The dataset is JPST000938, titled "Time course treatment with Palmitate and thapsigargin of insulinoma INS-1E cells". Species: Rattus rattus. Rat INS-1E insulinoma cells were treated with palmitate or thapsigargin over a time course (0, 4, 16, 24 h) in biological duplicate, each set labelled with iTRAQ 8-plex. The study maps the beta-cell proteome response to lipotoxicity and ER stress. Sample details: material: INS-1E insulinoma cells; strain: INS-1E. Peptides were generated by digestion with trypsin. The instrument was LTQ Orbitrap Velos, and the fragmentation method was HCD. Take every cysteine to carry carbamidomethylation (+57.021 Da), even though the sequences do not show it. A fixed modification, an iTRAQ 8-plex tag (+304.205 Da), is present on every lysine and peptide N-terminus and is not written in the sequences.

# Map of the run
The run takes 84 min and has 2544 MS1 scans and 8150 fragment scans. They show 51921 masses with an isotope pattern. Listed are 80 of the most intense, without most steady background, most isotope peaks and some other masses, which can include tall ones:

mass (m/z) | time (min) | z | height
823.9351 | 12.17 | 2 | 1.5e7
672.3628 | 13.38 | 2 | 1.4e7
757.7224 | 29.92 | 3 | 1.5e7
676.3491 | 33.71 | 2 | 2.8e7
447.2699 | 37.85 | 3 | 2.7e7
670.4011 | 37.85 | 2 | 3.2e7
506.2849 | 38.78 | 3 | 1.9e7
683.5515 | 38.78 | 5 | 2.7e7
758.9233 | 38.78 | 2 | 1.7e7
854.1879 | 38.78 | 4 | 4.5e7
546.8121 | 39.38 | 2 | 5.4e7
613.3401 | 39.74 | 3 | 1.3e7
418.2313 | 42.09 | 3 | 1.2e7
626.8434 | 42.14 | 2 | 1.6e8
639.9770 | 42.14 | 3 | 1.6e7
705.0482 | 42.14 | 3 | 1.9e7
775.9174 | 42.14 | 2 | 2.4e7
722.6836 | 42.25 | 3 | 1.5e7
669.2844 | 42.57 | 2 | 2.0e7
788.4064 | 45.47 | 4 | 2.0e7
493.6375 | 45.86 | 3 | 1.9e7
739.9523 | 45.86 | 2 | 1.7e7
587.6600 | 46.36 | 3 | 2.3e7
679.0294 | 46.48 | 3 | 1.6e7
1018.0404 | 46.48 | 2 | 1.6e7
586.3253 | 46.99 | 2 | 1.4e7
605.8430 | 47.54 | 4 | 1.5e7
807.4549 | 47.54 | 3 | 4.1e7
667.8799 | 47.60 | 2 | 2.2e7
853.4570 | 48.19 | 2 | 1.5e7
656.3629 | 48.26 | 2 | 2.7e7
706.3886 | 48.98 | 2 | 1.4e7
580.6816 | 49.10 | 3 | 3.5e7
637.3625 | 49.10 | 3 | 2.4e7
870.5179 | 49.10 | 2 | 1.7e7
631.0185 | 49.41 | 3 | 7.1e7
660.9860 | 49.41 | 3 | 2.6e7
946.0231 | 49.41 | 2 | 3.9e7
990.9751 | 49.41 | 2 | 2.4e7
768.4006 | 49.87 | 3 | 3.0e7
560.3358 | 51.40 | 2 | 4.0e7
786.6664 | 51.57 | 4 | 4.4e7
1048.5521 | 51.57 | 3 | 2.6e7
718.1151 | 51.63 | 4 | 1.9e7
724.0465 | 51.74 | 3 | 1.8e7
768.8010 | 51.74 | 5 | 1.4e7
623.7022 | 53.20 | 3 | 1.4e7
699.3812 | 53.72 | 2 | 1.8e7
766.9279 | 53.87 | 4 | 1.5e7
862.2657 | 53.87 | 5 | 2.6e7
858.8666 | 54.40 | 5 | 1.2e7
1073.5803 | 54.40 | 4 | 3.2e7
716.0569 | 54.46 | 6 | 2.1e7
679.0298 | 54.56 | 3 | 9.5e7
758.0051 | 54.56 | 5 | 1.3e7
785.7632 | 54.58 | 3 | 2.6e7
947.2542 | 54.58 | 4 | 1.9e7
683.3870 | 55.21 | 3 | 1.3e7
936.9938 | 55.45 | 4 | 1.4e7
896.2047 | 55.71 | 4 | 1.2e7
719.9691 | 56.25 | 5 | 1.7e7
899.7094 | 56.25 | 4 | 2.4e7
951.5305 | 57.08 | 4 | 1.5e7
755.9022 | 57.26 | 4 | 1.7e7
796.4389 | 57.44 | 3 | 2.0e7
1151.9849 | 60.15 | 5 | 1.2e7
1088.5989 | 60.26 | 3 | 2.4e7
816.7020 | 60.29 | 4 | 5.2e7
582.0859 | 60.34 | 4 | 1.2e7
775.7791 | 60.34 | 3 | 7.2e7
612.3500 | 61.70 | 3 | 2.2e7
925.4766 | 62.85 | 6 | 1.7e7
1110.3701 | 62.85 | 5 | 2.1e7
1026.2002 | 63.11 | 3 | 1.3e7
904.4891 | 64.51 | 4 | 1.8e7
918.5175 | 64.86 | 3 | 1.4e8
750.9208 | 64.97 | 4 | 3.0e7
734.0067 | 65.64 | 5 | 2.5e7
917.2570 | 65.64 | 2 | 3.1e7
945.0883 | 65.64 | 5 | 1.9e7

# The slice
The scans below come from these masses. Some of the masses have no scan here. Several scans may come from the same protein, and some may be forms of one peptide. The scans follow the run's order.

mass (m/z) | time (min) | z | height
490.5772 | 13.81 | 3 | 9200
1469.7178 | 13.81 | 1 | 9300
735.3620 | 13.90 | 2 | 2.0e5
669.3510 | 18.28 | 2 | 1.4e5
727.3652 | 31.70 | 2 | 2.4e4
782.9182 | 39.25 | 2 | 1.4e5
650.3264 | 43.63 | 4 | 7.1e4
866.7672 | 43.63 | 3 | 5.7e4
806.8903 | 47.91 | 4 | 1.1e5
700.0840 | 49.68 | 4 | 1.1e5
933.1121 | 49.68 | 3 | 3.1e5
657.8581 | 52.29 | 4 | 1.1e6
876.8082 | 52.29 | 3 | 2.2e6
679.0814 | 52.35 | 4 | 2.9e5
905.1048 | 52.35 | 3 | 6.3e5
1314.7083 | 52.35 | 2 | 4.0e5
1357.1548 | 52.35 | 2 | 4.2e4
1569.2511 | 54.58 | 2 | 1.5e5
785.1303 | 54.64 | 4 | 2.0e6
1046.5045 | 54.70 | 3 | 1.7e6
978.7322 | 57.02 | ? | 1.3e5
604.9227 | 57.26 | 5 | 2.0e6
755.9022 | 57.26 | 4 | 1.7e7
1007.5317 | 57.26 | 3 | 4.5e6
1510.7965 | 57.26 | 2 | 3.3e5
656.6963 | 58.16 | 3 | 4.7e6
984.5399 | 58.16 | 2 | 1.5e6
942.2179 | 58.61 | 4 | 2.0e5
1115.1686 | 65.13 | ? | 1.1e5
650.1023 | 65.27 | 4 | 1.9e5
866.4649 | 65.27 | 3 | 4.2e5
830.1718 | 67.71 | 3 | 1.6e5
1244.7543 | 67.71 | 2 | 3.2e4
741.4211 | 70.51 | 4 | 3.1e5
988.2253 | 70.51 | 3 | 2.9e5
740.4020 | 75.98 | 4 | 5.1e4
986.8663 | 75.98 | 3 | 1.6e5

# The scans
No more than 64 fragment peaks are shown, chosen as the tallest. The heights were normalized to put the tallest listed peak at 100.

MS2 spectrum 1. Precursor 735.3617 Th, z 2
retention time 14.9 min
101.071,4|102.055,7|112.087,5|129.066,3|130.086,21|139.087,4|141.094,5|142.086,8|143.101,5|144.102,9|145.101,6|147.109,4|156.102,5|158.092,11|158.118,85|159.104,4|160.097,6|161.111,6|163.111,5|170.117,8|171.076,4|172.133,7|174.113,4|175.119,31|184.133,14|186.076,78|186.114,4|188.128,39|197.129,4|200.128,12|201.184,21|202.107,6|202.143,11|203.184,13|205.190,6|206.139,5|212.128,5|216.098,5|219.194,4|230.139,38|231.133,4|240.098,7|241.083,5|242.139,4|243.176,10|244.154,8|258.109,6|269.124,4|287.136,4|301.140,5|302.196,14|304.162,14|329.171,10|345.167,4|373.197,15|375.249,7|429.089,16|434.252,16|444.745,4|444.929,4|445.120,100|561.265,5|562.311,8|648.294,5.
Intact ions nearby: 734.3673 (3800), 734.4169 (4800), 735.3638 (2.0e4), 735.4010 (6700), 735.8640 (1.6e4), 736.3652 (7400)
Top candidate: EQLM[+15.9949]SQEER (90%)
Identified fragments: 175.119: y1, 304.162: y2, 561.265: y4, 648.294: y5, 434.252: b1, 562.311: b2, 158.092: y1-NH3, 287.136: y2-NH3, 101.071: Imm-Q, 102.055: Imm-E, 112.087: Imm-R-NH3

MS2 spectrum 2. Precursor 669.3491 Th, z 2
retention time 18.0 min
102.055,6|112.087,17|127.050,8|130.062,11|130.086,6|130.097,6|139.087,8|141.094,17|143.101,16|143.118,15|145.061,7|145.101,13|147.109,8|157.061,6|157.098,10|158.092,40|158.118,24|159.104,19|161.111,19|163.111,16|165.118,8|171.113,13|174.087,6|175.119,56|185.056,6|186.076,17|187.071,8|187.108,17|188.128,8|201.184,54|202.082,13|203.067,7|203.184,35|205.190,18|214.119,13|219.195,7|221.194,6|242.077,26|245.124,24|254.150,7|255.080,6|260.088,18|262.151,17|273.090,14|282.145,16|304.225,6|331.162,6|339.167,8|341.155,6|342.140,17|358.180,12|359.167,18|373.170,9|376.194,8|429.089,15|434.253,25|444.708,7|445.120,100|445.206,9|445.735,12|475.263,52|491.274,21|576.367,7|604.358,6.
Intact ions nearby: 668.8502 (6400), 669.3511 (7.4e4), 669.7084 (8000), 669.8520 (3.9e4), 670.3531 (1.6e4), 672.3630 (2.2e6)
Top candidate: EGLGSDVNSR (99%)
Identified fragments: 175.119: y1, 262.151: y2, 376.194: y3, 475.263: y4, 339.167: y6++, 434.253: b1, 491.274: b2, 604.358: b3, 158.092: y1-NH3, 245.124: y2-NH3, 358.180: y3-H2O, 359.167: y3-NH3, 576.367: a3, 242.077: GSD-H2O internal, 260.088: GSD internal, 373.170: LGSD internal, 102.055: Imm-E, 112.087: Imm-R-NH3

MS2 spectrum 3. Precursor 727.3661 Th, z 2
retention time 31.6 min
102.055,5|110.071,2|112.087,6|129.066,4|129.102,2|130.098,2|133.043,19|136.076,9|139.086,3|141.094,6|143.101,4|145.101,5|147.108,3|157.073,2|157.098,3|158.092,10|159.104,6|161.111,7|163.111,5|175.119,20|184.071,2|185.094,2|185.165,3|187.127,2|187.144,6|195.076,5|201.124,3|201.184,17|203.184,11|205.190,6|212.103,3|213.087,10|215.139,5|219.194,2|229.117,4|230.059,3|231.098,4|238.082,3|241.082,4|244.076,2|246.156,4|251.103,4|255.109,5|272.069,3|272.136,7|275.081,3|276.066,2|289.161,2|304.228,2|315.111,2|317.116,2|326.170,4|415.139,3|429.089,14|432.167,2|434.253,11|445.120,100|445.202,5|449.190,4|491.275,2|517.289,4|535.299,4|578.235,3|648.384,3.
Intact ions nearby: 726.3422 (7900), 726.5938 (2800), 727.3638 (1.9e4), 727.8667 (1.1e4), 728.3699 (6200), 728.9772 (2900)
Top candidate: ETLVEECNR (99%)
Identified fragments: 175.119: y1, 289.161: y2, 449.190: y3, 578.235: y4, 434.253: b1, 535.299: b2, 648.384: b3, 158.092: y1-NH3, 272.136: y2-NH3, 432.167: y3-NH3, 517.289: b2-H2O, 102.055: Imm-E, 112.087: Imm-R-NH3, 133.043: Imm-C(cam)

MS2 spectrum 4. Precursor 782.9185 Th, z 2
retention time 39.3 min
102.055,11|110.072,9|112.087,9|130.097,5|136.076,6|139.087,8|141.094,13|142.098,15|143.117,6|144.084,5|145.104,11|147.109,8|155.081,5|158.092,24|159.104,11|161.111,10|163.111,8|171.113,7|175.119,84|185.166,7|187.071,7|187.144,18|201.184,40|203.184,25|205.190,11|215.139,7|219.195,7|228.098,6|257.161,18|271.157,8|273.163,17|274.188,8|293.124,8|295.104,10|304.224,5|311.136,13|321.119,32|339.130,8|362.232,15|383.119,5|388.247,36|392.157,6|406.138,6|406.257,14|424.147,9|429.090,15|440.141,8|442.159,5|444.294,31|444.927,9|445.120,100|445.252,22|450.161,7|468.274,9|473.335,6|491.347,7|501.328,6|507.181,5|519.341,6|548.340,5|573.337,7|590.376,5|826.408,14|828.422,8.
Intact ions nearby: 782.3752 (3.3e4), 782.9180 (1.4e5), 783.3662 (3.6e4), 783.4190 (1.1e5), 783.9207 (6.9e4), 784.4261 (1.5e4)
Top candidate: not identified

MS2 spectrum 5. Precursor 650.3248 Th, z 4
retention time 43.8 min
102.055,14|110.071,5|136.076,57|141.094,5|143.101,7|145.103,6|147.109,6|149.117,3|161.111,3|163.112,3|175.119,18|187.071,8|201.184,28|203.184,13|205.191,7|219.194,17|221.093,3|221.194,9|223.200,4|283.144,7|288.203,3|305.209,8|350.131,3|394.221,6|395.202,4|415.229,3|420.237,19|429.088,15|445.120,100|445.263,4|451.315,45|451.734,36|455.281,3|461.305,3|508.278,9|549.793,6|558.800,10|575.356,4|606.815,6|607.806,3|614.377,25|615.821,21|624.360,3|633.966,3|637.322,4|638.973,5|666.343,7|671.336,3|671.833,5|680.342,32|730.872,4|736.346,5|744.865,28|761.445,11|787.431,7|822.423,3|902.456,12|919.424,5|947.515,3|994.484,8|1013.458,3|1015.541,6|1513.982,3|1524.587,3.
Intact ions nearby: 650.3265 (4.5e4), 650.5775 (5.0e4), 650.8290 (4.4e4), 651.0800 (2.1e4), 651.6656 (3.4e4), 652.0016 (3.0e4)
Top candidate: RNPDDITNEEYGEFYK (99%)
Identified fragments: 451.315: y1, 614.377: y2, 761.445: y3, 947.515: y5, 461.305: b1, 575.356: b2, 787.431: b4, 394.221: b4++, 902.456: b5, 451.734: b5++, 1015.541: b6, 508.278: b6++, 558.800: b7++, 615.821: b8++, 680.342: b9++, 744.865: b10++, 919.424: b13++, 549.793: b7-H2O++, 606.815: b8-H2O++, 671.336: b9-H2O++, 671.833: b9-NH3++, 736.346: b10-NH3++, 187.071: GE internal, 221.093: YG internal, 350.131: EYG internal, 102.055: Imm-E, 136.076: Imm-Y, 305.209: tag ion

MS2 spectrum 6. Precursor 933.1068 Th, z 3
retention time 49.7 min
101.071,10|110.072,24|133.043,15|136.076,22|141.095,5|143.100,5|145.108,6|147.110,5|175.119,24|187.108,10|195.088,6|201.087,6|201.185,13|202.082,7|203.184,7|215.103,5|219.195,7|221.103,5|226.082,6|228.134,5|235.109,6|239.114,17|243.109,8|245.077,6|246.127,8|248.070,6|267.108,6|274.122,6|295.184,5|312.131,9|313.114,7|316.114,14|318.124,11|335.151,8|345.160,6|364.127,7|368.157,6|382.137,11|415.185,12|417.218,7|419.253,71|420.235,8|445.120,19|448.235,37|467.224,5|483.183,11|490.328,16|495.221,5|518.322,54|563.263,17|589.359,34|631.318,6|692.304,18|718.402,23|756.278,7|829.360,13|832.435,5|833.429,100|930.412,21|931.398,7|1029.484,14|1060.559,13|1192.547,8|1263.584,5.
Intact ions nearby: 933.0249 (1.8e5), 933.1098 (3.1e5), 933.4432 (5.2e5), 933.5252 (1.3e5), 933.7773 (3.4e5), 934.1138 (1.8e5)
Top candidate: NVAEDVQNSCLAYVTHEDICR (99%)
Identified fragments: 175.119: y1, 335.151: y2, 448.235: y3, 563.263: y4, 692.304: y5, 829.360: y6, 415.185: y6++, 930.412: y7, 1029.484: y8, 1192.547: y9, 1263.584: y10, 419.253: b1, 518.322: b2, 589.359: b3, 718.402: b4, 833.429: b5, 1060.559: b7, 318.124: y2-NH3, 490.328: a2, 187.108: DV-CO internal, 201.087: AE internal, 202.082: NS internal, 215.103: DV internal, 221.103: TH-H2O internal, 228.134: VQ internal, 235.109: AY internal, 239.114: TH internal, 243.109: QN internal, 245.077: ED internal, 246.127: CL-CO internal, 248.070: SC internal, 267.108: HE internal, 274.122: CL internal, 316.114: AED internal, 345.160: CLA internal, 364.127: HED-H2O internal, 368.157: THE internal, 382.137: HED internal, 467.224: VTHE internal, 483.183: THED internal, 495.221: HEDI internal, 101.071: Imm-Q, 110.072: Imm-H, 133.043: Imm-C(cam), 136.076: Imm-Y

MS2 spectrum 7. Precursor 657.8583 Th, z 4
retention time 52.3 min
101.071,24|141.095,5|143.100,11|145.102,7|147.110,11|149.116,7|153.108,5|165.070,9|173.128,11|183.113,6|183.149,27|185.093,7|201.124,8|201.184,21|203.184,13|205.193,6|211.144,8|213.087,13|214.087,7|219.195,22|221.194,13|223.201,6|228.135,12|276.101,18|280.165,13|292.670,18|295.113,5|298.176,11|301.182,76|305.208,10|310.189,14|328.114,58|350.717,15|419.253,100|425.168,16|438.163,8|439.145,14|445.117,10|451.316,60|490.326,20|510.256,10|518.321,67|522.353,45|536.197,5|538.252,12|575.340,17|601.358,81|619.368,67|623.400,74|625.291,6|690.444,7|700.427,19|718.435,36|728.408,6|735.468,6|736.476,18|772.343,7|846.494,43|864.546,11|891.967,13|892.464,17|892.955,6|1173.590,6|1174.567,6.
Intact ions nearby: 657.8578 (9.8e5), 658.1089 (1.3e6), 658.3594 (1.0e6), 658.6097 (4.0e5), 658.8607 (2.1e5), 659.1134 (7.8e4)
Top candidate: NVTVQPDDPISFM[+15.9949]QLTAK (99%)
Identified fragments: 451.316: y1, 522.353: y2, 623.400: y3, 736.476: y4, 864.546: y5, 728.408: y10++, 891.967: y13++, 419.253: b1, 518.321: b2, 619.368: b3, 718.435: b4, 846.494: b5, 1173.590: b8, 601.358: b3-H2O, 700.427: b4-H2O, 490.326: a2, 690.444: a4, 173.128: VT-CO internal, 183.113: VT-H2O internal, 183.149: PI-CO internal, 185.093: PD-CO internal, 201.124: VT internal, 211.144: PI internal, 213.087: PD internal, 228.135: VQ internal, 276.101: M[+15.9949]Q internal, 280.165: PIS-H2O internal, 295.113: FM[+15.9949] internal, 298.176: PIS internal, 328.114: PDD internal, 425.168: PDDP internal, 538.252: PDDPI internal, 101.071: Imm-Q, 305.208: tag ion, 892.464: y13++ 13C, 892.955: y13++ 13C2

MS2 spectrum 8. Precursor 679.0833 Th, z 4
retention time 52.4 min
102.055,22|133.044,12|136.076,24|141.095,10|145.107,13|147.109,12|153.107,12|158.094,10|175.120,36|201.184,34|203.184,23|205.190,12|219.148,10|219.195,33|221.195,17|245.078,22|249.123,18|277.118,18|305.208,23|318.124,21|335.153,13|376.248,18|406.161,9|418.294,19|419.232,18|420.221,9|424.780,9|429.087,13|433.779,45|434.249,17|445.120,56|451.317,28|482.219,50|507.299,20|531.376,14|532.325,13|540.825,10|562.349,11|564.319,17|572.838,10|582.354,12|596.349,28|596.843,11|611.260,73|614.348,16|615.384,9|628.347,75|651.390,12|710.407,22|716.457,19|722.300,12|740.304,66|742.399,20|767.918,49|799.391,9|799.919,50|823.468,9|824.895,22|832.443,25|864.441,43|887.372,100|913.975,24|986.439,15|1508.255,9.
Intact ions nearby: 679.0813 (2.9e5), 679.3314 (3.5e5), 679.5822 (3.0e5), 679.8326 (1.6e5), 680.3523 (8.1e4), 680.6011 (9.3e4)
Top candidate: EKM[+15.9949]NQVEDEVFEEFCR (99%)
Identified fragments: 175.120: y1, 335.153: y2, 482.219: y3, 611.260: y4, 740.304: y5, 887.372: y6, 986.439: y7, 433.779: b2++, 507.299: b3++, 564.319: b4++, 628.347: b5++, 742.399: b7++, 799.919: b8++, 864.441: b9++, 913.975: b10++, 158.094: y1-NH3, 318.124: y2-NH3, 722.300: y5-H2O, 424.780: b2-H2O++, 245.078: ED internal, 249.123: FE-CO internal, 277.118: FE internal, 406.161: FEE internal, 102.055: Imm-E, 133.044: Imm-C(cam), 305.208: tag ion

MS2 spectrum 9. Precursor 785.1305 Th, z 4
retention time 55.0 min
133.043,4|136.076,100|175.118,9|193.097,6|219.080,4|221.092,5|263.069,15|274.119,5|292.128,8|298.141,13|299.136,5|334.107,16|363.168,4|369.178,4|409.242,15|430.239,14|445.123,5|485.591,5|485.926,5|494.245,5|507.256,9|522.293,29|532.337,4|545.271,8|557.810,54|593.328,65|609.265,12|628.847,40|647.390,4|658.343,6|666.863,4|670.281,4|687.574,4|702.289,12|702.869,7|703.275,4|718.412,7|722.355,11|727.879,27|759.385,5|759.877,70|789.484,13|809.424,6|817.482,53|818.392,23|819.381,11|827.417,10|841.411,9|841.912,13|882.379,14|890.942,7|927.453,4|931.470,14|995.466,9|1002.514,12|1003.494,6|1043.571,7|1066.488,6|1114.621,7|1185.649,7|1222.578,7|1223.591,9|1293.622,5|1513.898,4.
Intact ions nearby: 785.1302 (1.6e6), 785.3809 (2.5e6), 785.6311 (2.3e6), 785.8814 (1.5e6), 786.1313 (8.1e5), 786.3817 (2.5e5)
Top candidate: RGEAVPEAAAM[+15.9949]DYVAGYALCLDM[+15.9949]TAR (99%)
Identified fragments: 175.118: y1, 609.265: y5, 722.355: y6, 882.379: y7, 995.466: y8, 1066.488: y9, 718.412: b4, 817.482: b5, 409.242: b5++, 1043.571: b7, 522.293: b7++, 1114.621: b8, 557.810: b8++, 1185.649: b9, 593.328: b9++, 628.847: b10++, 759.877: b12++, 841.411: b13++, 890.942: b14++, 430.239: y4-CH4SO, 545.271: y5-CH4SO, 658.343: y6-CH4SO, 818.392: y7-CH4SO, 931.470: y8-CH4SO, 1002.514: y9-CH4SO, 1222.578: y11-CH4SO, 1293.622: y12-CH4SO, 789.484: a5, 193.097: GY-CO internal, 219.080: AM[+15.9949] internal, 221.092: GY internal, 263.069: M[+15.9949]D internal, 274.119: LC internal, 292.128: AGY internal, 298.141: PEA internal, 334.107: AM[+15.9949]D internal, 363.168: AGYA internal, 369.178: PEAA internal, 133.043: Imm-C(cam), 136.076: Imm-Y, 819.381: y7-CH4SO 13C, 841.912: b13++ 13C, 1223.591: y11-CH4SO 13C

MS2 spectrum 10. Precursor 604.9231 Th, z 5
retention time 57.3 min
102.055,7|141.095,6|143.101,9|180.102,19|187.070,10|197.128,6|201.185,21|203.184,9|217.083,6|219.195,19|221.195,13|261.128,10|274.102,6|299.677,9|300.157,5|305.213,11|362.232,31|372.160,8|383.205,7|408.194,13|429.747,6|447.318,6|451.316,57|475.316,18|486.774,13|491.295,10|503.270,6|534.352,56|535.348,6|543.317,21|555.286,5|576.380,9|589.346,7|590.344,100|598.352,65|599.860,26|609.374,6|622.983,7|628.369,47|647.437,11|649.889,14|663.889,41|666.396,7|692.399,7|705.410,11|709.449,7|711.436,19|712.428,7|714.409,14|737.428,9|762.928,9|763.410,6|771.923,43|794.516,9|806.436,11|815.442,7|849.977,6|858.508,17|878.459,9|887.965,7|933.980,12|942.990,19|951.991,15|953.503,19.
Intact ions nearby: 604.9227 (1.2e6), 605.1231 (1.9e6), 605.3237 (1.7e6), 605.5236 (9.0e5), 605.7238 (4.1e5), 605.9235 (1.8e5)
Top candidate: GLDPERIIGATDSSGELM[+15.9949]FLM[+15.9949]K (99%)
Identified fragments: 451.316: y1, 598.352: y2, 299.677: y2++, 711.436: y3, 858.508: y4, 503.270: y5++, 362.232: b1, 475.316: b2, 590.344: b3, 486.774: b6++, 543.317: b7++, 599.860: b8++, 628.369: b9++, 663.889: b10++, 714.409: b11++, 771.923: b12++, 815.442: b13++, 951.991: b16++, 534.352: y2-CH4SO, 647.437: y3-CH4SO, 794.516: y4-CH4SO, 705.410: b11-H2O++, 762.928: b12-H2O++, 763.410: b12-NH3++, 806.436: b13-H2O++, 878.459: b15-H2O++, 942.990: b16-H2O++, 447.318: a2, 187.070: GE internal, 217.083: TD internal, 261.128: LM[+15.9949] internal, 274.102: SGE internal, 300.157: GEL internal, 383.205: PER internal, 408.194: LM[+15.9949]F internal, 609.374: PERII internal, 666.396: PERIIG internal, 102.055: Imm-E, 305.213: tag ion, 535.348: y2-CH4SO 13C, 712.428: y3 13C

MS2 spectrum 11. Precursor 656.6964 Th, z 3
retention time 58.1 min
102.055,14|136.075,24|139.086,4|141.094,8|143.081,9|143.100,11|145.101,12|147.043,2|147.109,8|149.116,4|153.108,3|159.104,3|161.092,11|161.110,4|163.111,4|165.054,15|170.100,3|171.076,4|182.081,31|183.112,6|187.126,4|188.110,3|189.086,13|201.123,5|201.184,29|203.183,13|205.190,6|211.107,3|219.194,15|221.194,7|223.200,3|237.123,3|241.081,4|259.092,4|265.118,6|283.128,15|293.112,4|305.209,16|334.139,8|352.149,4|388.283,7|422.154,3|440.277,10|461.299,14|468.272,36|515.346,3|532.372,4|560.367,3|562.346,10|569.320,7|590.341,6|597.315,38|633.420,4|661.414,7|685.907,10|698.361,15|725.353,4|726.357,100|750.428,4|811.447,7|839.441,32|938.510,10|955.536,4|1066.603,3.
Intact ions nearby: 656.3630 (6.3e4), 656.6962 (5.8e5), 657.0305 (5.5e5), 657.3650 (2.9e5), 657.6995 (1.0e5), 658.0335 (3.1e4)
Top candidate: YEEIVKEVSTY (99%)
Identified fragments: 182.081: y1, 283.128: y2, 468.272: b1, 597.315: b2, 726.357: b3, 839.441: b4, 938.510: b5, 685.907: b6++, 750.428: b7++, 265.118: y2-H2O, 352.149: y3-H2O, 440.277: a1, 569.320: a2, 698.361: a3, 811.447: a4, 161.092: ST-CO internal, 171.076: ST-H2O internal, 189.086: ST internal, 241.081: EE-H2O internal, 259.092: EE internal, 532.372: VK internal, 562.346: KE internal, 661.414: VKE internal, 102.055: Imm-E, 136.075: Imm-Y, 305.209: tag ion

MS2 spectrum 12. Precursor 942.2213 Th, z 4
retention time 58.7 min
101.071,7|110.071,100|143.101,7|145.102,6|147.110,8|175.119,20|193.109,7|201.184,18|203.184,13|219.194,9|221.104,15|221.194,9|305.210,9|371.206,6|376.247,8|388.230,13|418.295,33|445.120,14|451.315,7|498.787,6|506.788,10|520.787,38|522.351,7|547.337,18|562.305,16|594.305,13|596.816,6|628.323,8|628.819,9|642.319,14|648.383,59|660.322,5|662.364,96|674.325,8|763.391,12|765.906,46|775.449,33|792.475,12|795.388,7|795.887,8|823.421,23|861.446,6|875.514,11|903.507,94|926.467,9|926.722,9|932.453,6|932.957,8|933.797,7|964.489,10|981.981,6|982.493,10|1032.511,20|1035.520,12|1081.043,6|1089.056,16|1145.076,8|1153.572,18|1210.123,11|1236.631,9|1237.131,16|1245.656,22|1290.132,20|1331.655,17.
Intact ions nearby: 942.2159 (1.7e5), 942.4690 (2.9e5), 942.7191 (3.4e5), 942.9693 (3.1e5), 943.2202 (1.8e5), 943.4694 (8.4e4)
Top candidate: LEDLQHM[+15.9949]CLELTVW[+31.9898]DREPLASNDFLGGVR (85%) / anything else (15%)
Identified fragments: 175.119: y1, 388.230: y4, 648.383: y6, 964.489: y9, 1035.520: y10, 1245.656: y12, 765.906: y14++, 823.421: y15++, 932.453: y16++, 981.981: y17++, 1032.511: y18++, 1089.056: y19++, 1153.572: y20++, 1210.123: y21++, 1290.132: y22++, 418.295: b1, 547.337: b2, 662.364: b3, 775.449: b4, 903.507: b5, 520.787: b6++, 594.305: b7++, 674.325: b8++, 795.388: b10++, 371.206: y4-NH3, 1145.076: y20-NH3++, 875.514: a5, 101.071: Imm-Q, 110.071: Imm-H, 305.210: tag ion, 795.887: b10++ 13C, 932.957: y16++ 13C, 982.493: y17++ 13C

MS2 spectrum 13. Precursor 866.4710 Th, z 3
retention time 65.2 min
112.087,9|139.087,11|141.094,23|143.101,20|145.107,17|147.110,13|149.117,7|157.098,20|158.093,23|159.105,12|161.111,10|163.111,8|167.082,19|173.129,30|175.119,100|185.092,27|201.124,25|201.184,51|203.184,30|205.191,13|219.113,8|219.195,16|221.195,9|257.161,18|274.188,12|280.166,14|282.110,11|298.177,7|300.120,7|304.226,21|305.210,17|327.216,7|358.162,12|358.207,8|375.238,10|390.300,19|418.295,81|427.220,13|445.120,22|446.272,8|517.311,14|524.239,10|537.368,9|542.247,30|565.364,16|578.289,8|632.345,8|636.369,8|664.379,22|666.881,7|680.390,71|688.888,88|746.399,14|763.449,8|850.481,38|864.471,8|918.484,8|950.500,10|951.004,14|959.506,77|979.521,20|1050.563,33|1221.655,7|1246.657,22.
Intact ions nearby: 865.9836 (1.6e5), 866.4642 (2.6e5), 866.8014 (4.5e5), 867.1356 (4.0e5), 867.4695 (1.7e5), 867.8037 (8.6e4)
Top candidate: LFDPSLEDIGRAESVFAATVR (90%)
Identified fragments: 175.119: y1, 274.188: y2, 375.238: y3, 446.272: y4, 517.311: y5, 664.379: y6, 763.449: y7, 850.481: y8, 979.521: y9, 1050.563: y10, 632.345: y12++, 688.888: y13++, 746.399: y14++, 959.506: y18++, 418.295: b1, 565.364: b2, 680.390: b3, 864.471: b5, 158.093: y1-NH3, 257.161: y2-NH3, 358.207: y3-NH3, 1246.657: y12-NH3, 950.500: y18-H2O++, 951.004: y18-NH3++, 390.300: a1, 537.368: a2, 157.098: PS-CO internal, 167.082: PS-H2O internal, 173.129: SL-CO internal, 185.092: PS internal, 201.124: SL internal, 219.113: FA internal, 280.166: PSL-H2O internal, 282.110: DPS-H2O internal, 298.177: PSL internal, 300.120: DPS internal, 327.216: IGR internal, 358.162: LED internal, 427.220: PSLE internal, 542.247: PSLED internal, 112.087: Imm-R-NH3, 305.210: tag ion

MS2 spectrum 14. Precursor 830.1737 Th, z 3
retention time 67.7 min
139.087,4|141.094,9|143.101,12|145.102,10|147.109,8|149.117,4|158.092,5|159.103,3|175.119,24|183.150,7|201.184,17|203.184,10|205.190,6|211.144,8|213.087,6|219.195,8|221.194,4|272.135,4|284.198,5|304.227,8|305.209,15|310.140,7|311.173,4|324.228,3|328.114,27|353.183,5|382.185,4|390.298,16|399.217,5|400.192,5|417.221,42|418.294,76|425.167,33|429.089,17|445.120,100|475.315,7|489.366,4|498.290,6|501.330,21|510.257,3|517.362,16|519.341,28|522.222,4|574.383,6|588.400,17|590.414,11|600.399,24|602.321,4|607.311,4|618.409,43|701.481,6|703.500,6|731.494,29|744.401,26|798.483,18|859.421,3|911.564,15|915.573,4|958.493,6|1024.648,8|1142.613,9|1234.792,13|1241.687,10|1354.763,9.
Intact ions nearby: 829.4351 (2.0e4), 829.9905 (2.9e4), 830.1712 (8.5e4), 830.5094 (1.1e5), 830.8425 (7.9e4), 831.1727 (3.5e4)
Top candidate: LTVLVPPDDPIILGGPVISLR (90%)
Identified fragments: 175.119: y1, 798.483: y8, 911.564: y9, 1234.792: y12, 418.294: b1, 519.341: b2, 618.409: b3, 731.494: b4, 158.092: y1-NH3, 501.330: b2-H2O, 600.399: b3-H2O, 390.298: a1, 590.414: a3, 703.500: a4, 284.198: ILG internal, 310.140: PPD internal, 311.173: GGPV internal, 324.228: PII internal, 328.114: PDD internal, 425.167: PPDD internal, 522.222: PPDDP internal, 305.209: tag ion

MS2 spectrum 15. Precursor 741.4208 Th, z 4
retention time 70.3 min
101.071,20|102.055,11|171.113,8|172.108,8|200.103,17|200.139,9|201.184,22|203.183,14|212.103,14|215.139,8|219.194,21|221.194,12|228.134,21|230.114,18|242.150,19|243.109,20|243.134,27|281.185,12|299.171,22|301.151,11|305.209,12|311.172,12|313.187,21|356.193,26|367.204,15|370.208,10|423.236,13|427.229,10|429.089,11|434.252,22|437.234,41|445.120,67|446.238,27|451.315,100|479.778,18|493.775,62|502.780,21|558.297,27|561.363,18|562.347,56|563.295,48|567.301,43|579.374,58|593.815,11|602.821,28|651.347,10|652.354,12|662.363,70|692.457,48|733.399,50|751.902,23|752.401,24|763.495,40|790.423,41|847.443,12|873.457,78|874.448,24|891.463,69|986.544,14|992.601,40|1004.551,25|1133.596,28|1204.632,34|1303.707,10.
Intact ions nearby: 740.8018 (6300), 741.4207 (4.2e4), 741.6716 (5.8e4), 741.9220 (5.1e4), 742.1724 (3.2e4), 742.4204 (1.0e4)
Top candidate: EEVAGTLEAVQAIQNITQALQK (99%)
Identified fragments: 451.315: y1, 579.374: y2, 692.457: y3, 763.495: y4, 992.601: y6, 434.252: b1, 563.295: b2, 662.363: b3, 733.399: b4, 790.423: b5, 891.463: b6, 1004.551: b7, 1133.596: b8, 1204.632: b9, 1303.707: b10, 561.363: y2-H2O, 562.347: y2-NH3, 873.457: b6-H2O, 986.544: b7-H2O, 171.113: VA internal, 172.108: QA-CO internal, 200.103: QA internal, 200.139: VQ-CO internal, 212.103: TQ-H2O internal, 215.139: TL internal, 228.134: VQ internal, 230.114: TQ internal, 242.150: IQ internal, 243.109: QN internal, 243.134: LE internal, 299.171: AVQ internal, 301.151: TQA internal, 313.187: QAI internal, 356.193: IQN internal, 370.208: AVQA internal, 427.229: AIQN internal, 101.071: Imm-Q, 102.055: Imm-E, 305.209: tag ion, 874.448: b6-H2O 13C

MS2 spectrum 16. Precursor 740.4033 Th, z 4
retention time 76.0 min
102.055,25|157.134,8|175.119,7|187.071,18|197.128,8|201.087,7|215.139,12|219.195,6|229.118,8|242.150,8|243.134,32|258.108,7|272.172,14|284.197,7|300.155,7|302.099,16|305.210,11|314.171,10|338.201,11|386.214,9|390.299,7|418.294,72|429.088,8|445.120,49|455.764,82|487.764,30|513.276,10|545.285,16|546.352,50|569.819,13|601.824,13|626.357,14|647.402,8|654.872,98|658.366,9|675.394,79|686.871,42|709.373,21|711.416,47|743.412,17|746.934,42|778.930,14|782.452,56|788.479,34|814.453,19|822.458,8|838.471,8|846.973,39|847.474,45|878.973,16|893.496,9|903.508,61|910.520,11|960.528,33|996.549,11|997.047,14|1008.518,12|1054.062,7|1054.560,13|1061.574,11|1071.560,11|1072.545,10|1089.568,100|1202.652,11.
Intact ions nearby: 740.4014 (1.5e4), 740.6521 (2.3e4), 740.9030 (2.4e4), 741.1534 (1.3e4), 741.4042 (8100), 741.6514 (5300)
Top candidate: LQELDGELEAALGLLDAIM[+15.9949]TRNPR (99%)
Identified fragments: 175.119: y1, 272.172: y2, 386.214: y3, 487.764: y8++, 545.285: y9++, 601.824: y10++, 658.366: y11++, 686.871: y12++, 743.412: y13++, 778.930: y14++, 814.453: y15++, 878.973: y16++, 418.294: b1, 546.352: b2, 675.394: b3, 788.479: b4, 903.508: b5, 960.528: b6, 1089.568: b7, 1202.652: b8, 910.520: y8-CH4SO, 455.764: y8-CH4SO++, 513.276: y9-CH4SO++, 569.819: y10-CH4SO++, 626.357: y11-CH4SO++, 654.872: y12-CH4SO++, 711.416: y13-CH4SO++, 746.934: y14-CH4SO++, 782.452: y15-CH4SO++, 846.973: y16-CH4SO++, 1071.560: b7-H2O, 1072.545: b7-NH3, 390.299: a1, 647.402: a3, 1061.574: a7, 187.071: GE internal, 201.087: EA internal, 215.139: EL-CO internal, 229.118: LD internal, 242.150: ALG internal, 243.134: EL internal, 258.108: QE internal, 284.197: LGL internal, 300.155: GEL internal, 302.099: DGE internal, 314.171: LEA internal, 102.055: Imm-E, 305.210: tag ion, 847.474: y16-CH4SO++ 13C

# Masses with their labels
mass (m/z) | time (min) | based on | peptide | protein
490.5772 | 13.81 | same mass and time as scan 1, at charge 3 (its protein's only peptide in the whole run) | EQLM[+15.9949]SQEER | Gnl1 (rests on one peptide)
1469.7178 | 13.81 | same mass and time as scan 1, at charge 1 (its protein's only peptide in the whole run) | EQLM[+15.9949]SQEER | Gnl1 (rests on one peptide)
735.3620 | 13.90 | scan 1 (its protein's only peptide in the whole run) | EQLM[+15.9949]SQEER | Gnl1 (rests on one peptide)
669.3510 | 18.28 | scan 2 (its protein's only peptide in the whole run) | EGLGSDVNSR | Elp5 (rests on one peptide)
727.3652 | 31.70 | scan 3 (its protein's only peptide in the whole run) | ETLVEECNR | Hnf1a (rests on one peptide)
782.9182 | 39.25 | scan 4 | unknown | -
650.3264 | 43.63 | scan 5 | RNPDDITNEEYGEFYK | Hsp90aa1
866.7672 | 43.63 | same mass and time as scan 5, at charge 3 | RNPDDITNEEYGEFYK | Hsp90aa1
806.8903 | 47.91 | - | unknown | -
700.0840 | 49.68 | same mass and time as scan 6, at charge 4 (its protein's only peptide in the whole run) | NVAEDVQNSCLAYVTHEDICR | E2f4 (rests on one peptide)
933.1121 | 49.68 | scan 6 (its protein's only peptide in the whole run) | NVAEDVQNSCLAYVTHEDICR | E2f4 (rests on one peptide)
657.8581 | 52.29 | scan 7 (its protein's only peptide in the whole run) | NVTVQPDDPISFM[+15.9949]QLTAK | Copb1 (rests on one peptide)
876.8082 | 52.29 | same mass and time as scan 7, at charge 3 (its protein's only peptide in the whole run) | NVTVQPDDPISFM[+15.9949]QLTAK | Copb1 (rests on one peptide)
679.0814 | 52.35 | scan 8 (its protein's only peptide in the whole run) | EKM[+15.9949]NQVEDEVFEEFCR | Smc1a (rests on one peptide)
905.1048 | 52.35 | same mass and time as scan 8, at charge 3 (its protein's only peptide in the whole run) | EKM[+15.9949]NQVEDEVFEEFCR | Smc1a (rests on one peptide)
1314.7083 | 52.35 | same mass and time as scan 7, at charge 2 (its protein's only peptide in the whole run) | NVTVQPDDPISFM[+15.9949]QLTAK | Copb1 (rests on one peptide)
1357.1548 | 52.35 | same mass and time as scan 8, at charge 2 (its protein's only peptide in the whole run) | EKM[+15.9949]NQVEDEVFEEFCR | Smc1a (rests on one peptide)
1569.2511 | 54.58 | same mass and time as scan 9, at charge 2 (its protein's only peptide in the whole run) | RGEAVPEAAAM[+15.9949]DYVAGYALCLDM[+15.9949]TAR | Fahd1 (rests on one peptide)
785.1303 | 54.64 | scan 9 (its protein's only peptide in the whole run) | RGEAVPEAAAM[+15.9949]DYVAGYALCLDM[+15.9949]TAR | Fahd1 (rests on one peptide)
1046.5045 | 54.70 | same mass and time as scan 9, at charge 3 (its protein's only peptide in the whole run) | RGEAVPEAAAM[+15.9949]DYVAGYALCLDM[+15.9949]TAR | Fahd1 (rests on one peptide)
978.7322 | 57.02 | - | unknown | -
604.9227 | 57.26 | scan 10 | GLDPERIIGATDSSGELM[+15.9949]FLM[+15.9949]K | Cbx3
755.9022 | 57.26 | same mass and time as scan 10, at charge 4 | GLDPERIIGATDSSGELM[+15.9949]FLM[+15.9949]K | Cbx3
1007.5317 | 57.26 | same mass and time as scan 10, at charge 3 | GLDPERIIGATDSSGELM[+15.9949]FLM[+15.9949]K | Cbx3
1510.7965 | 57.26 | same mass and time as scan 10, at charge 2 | GLDPERIIGATDSSGELM[+15.9949]FLM[+15.9949]K | Cbx3
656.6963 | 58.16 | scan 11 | YEEIVKEVSTY | Eef1a1
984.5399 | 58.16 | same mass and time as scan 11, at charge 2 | YEEIVKEVSTY | Eef1a1
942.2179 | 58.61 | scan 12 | LEDLQHM[+15.9949]CLELTVW[+31.9898]DREPLASNDFLGGVR | Sytl4
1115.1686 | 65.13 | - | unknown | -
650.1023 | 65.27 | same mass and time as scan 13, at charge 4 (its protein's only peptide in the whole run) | LFDPSLEDIGRAESVFAATVR | Gtpbp8 (rests on one peptide)
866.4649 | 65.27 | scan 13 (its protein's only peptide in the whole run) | LFDPSLEDIGRAESVFAATVR | Gtpbp8 (rests on one peptide)
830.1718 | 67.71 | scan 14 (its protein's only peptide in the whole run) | LTVLVPPDDPIILGGPVISLR | Kirrel3 (rests on one peptide)
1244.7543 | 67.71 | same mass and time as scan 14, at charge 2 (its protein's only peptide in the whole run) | LTVLVPPDDPIILGGPVISLR | Kirrel3 (rests on one peptide)
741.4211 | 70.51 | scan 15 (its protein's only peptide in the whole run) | EEVAGTLEAVQAIQNITQALQK | Fcho2 (rests on one peptide)
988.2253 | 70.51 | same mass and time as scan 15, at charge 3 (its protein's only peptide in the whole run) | EEVAGTLEAVQAIQNITQALQK | Fcho2 (rests on one peptide)
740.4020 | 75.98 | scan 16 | LQELDGELEAALGLLDAIM[+15.9949]TRNPR | Gcn1
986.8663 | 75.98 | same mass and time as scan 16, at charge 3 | LQELDGELEAALGLLDAIM[+15.9949]TRNPR | Gcn1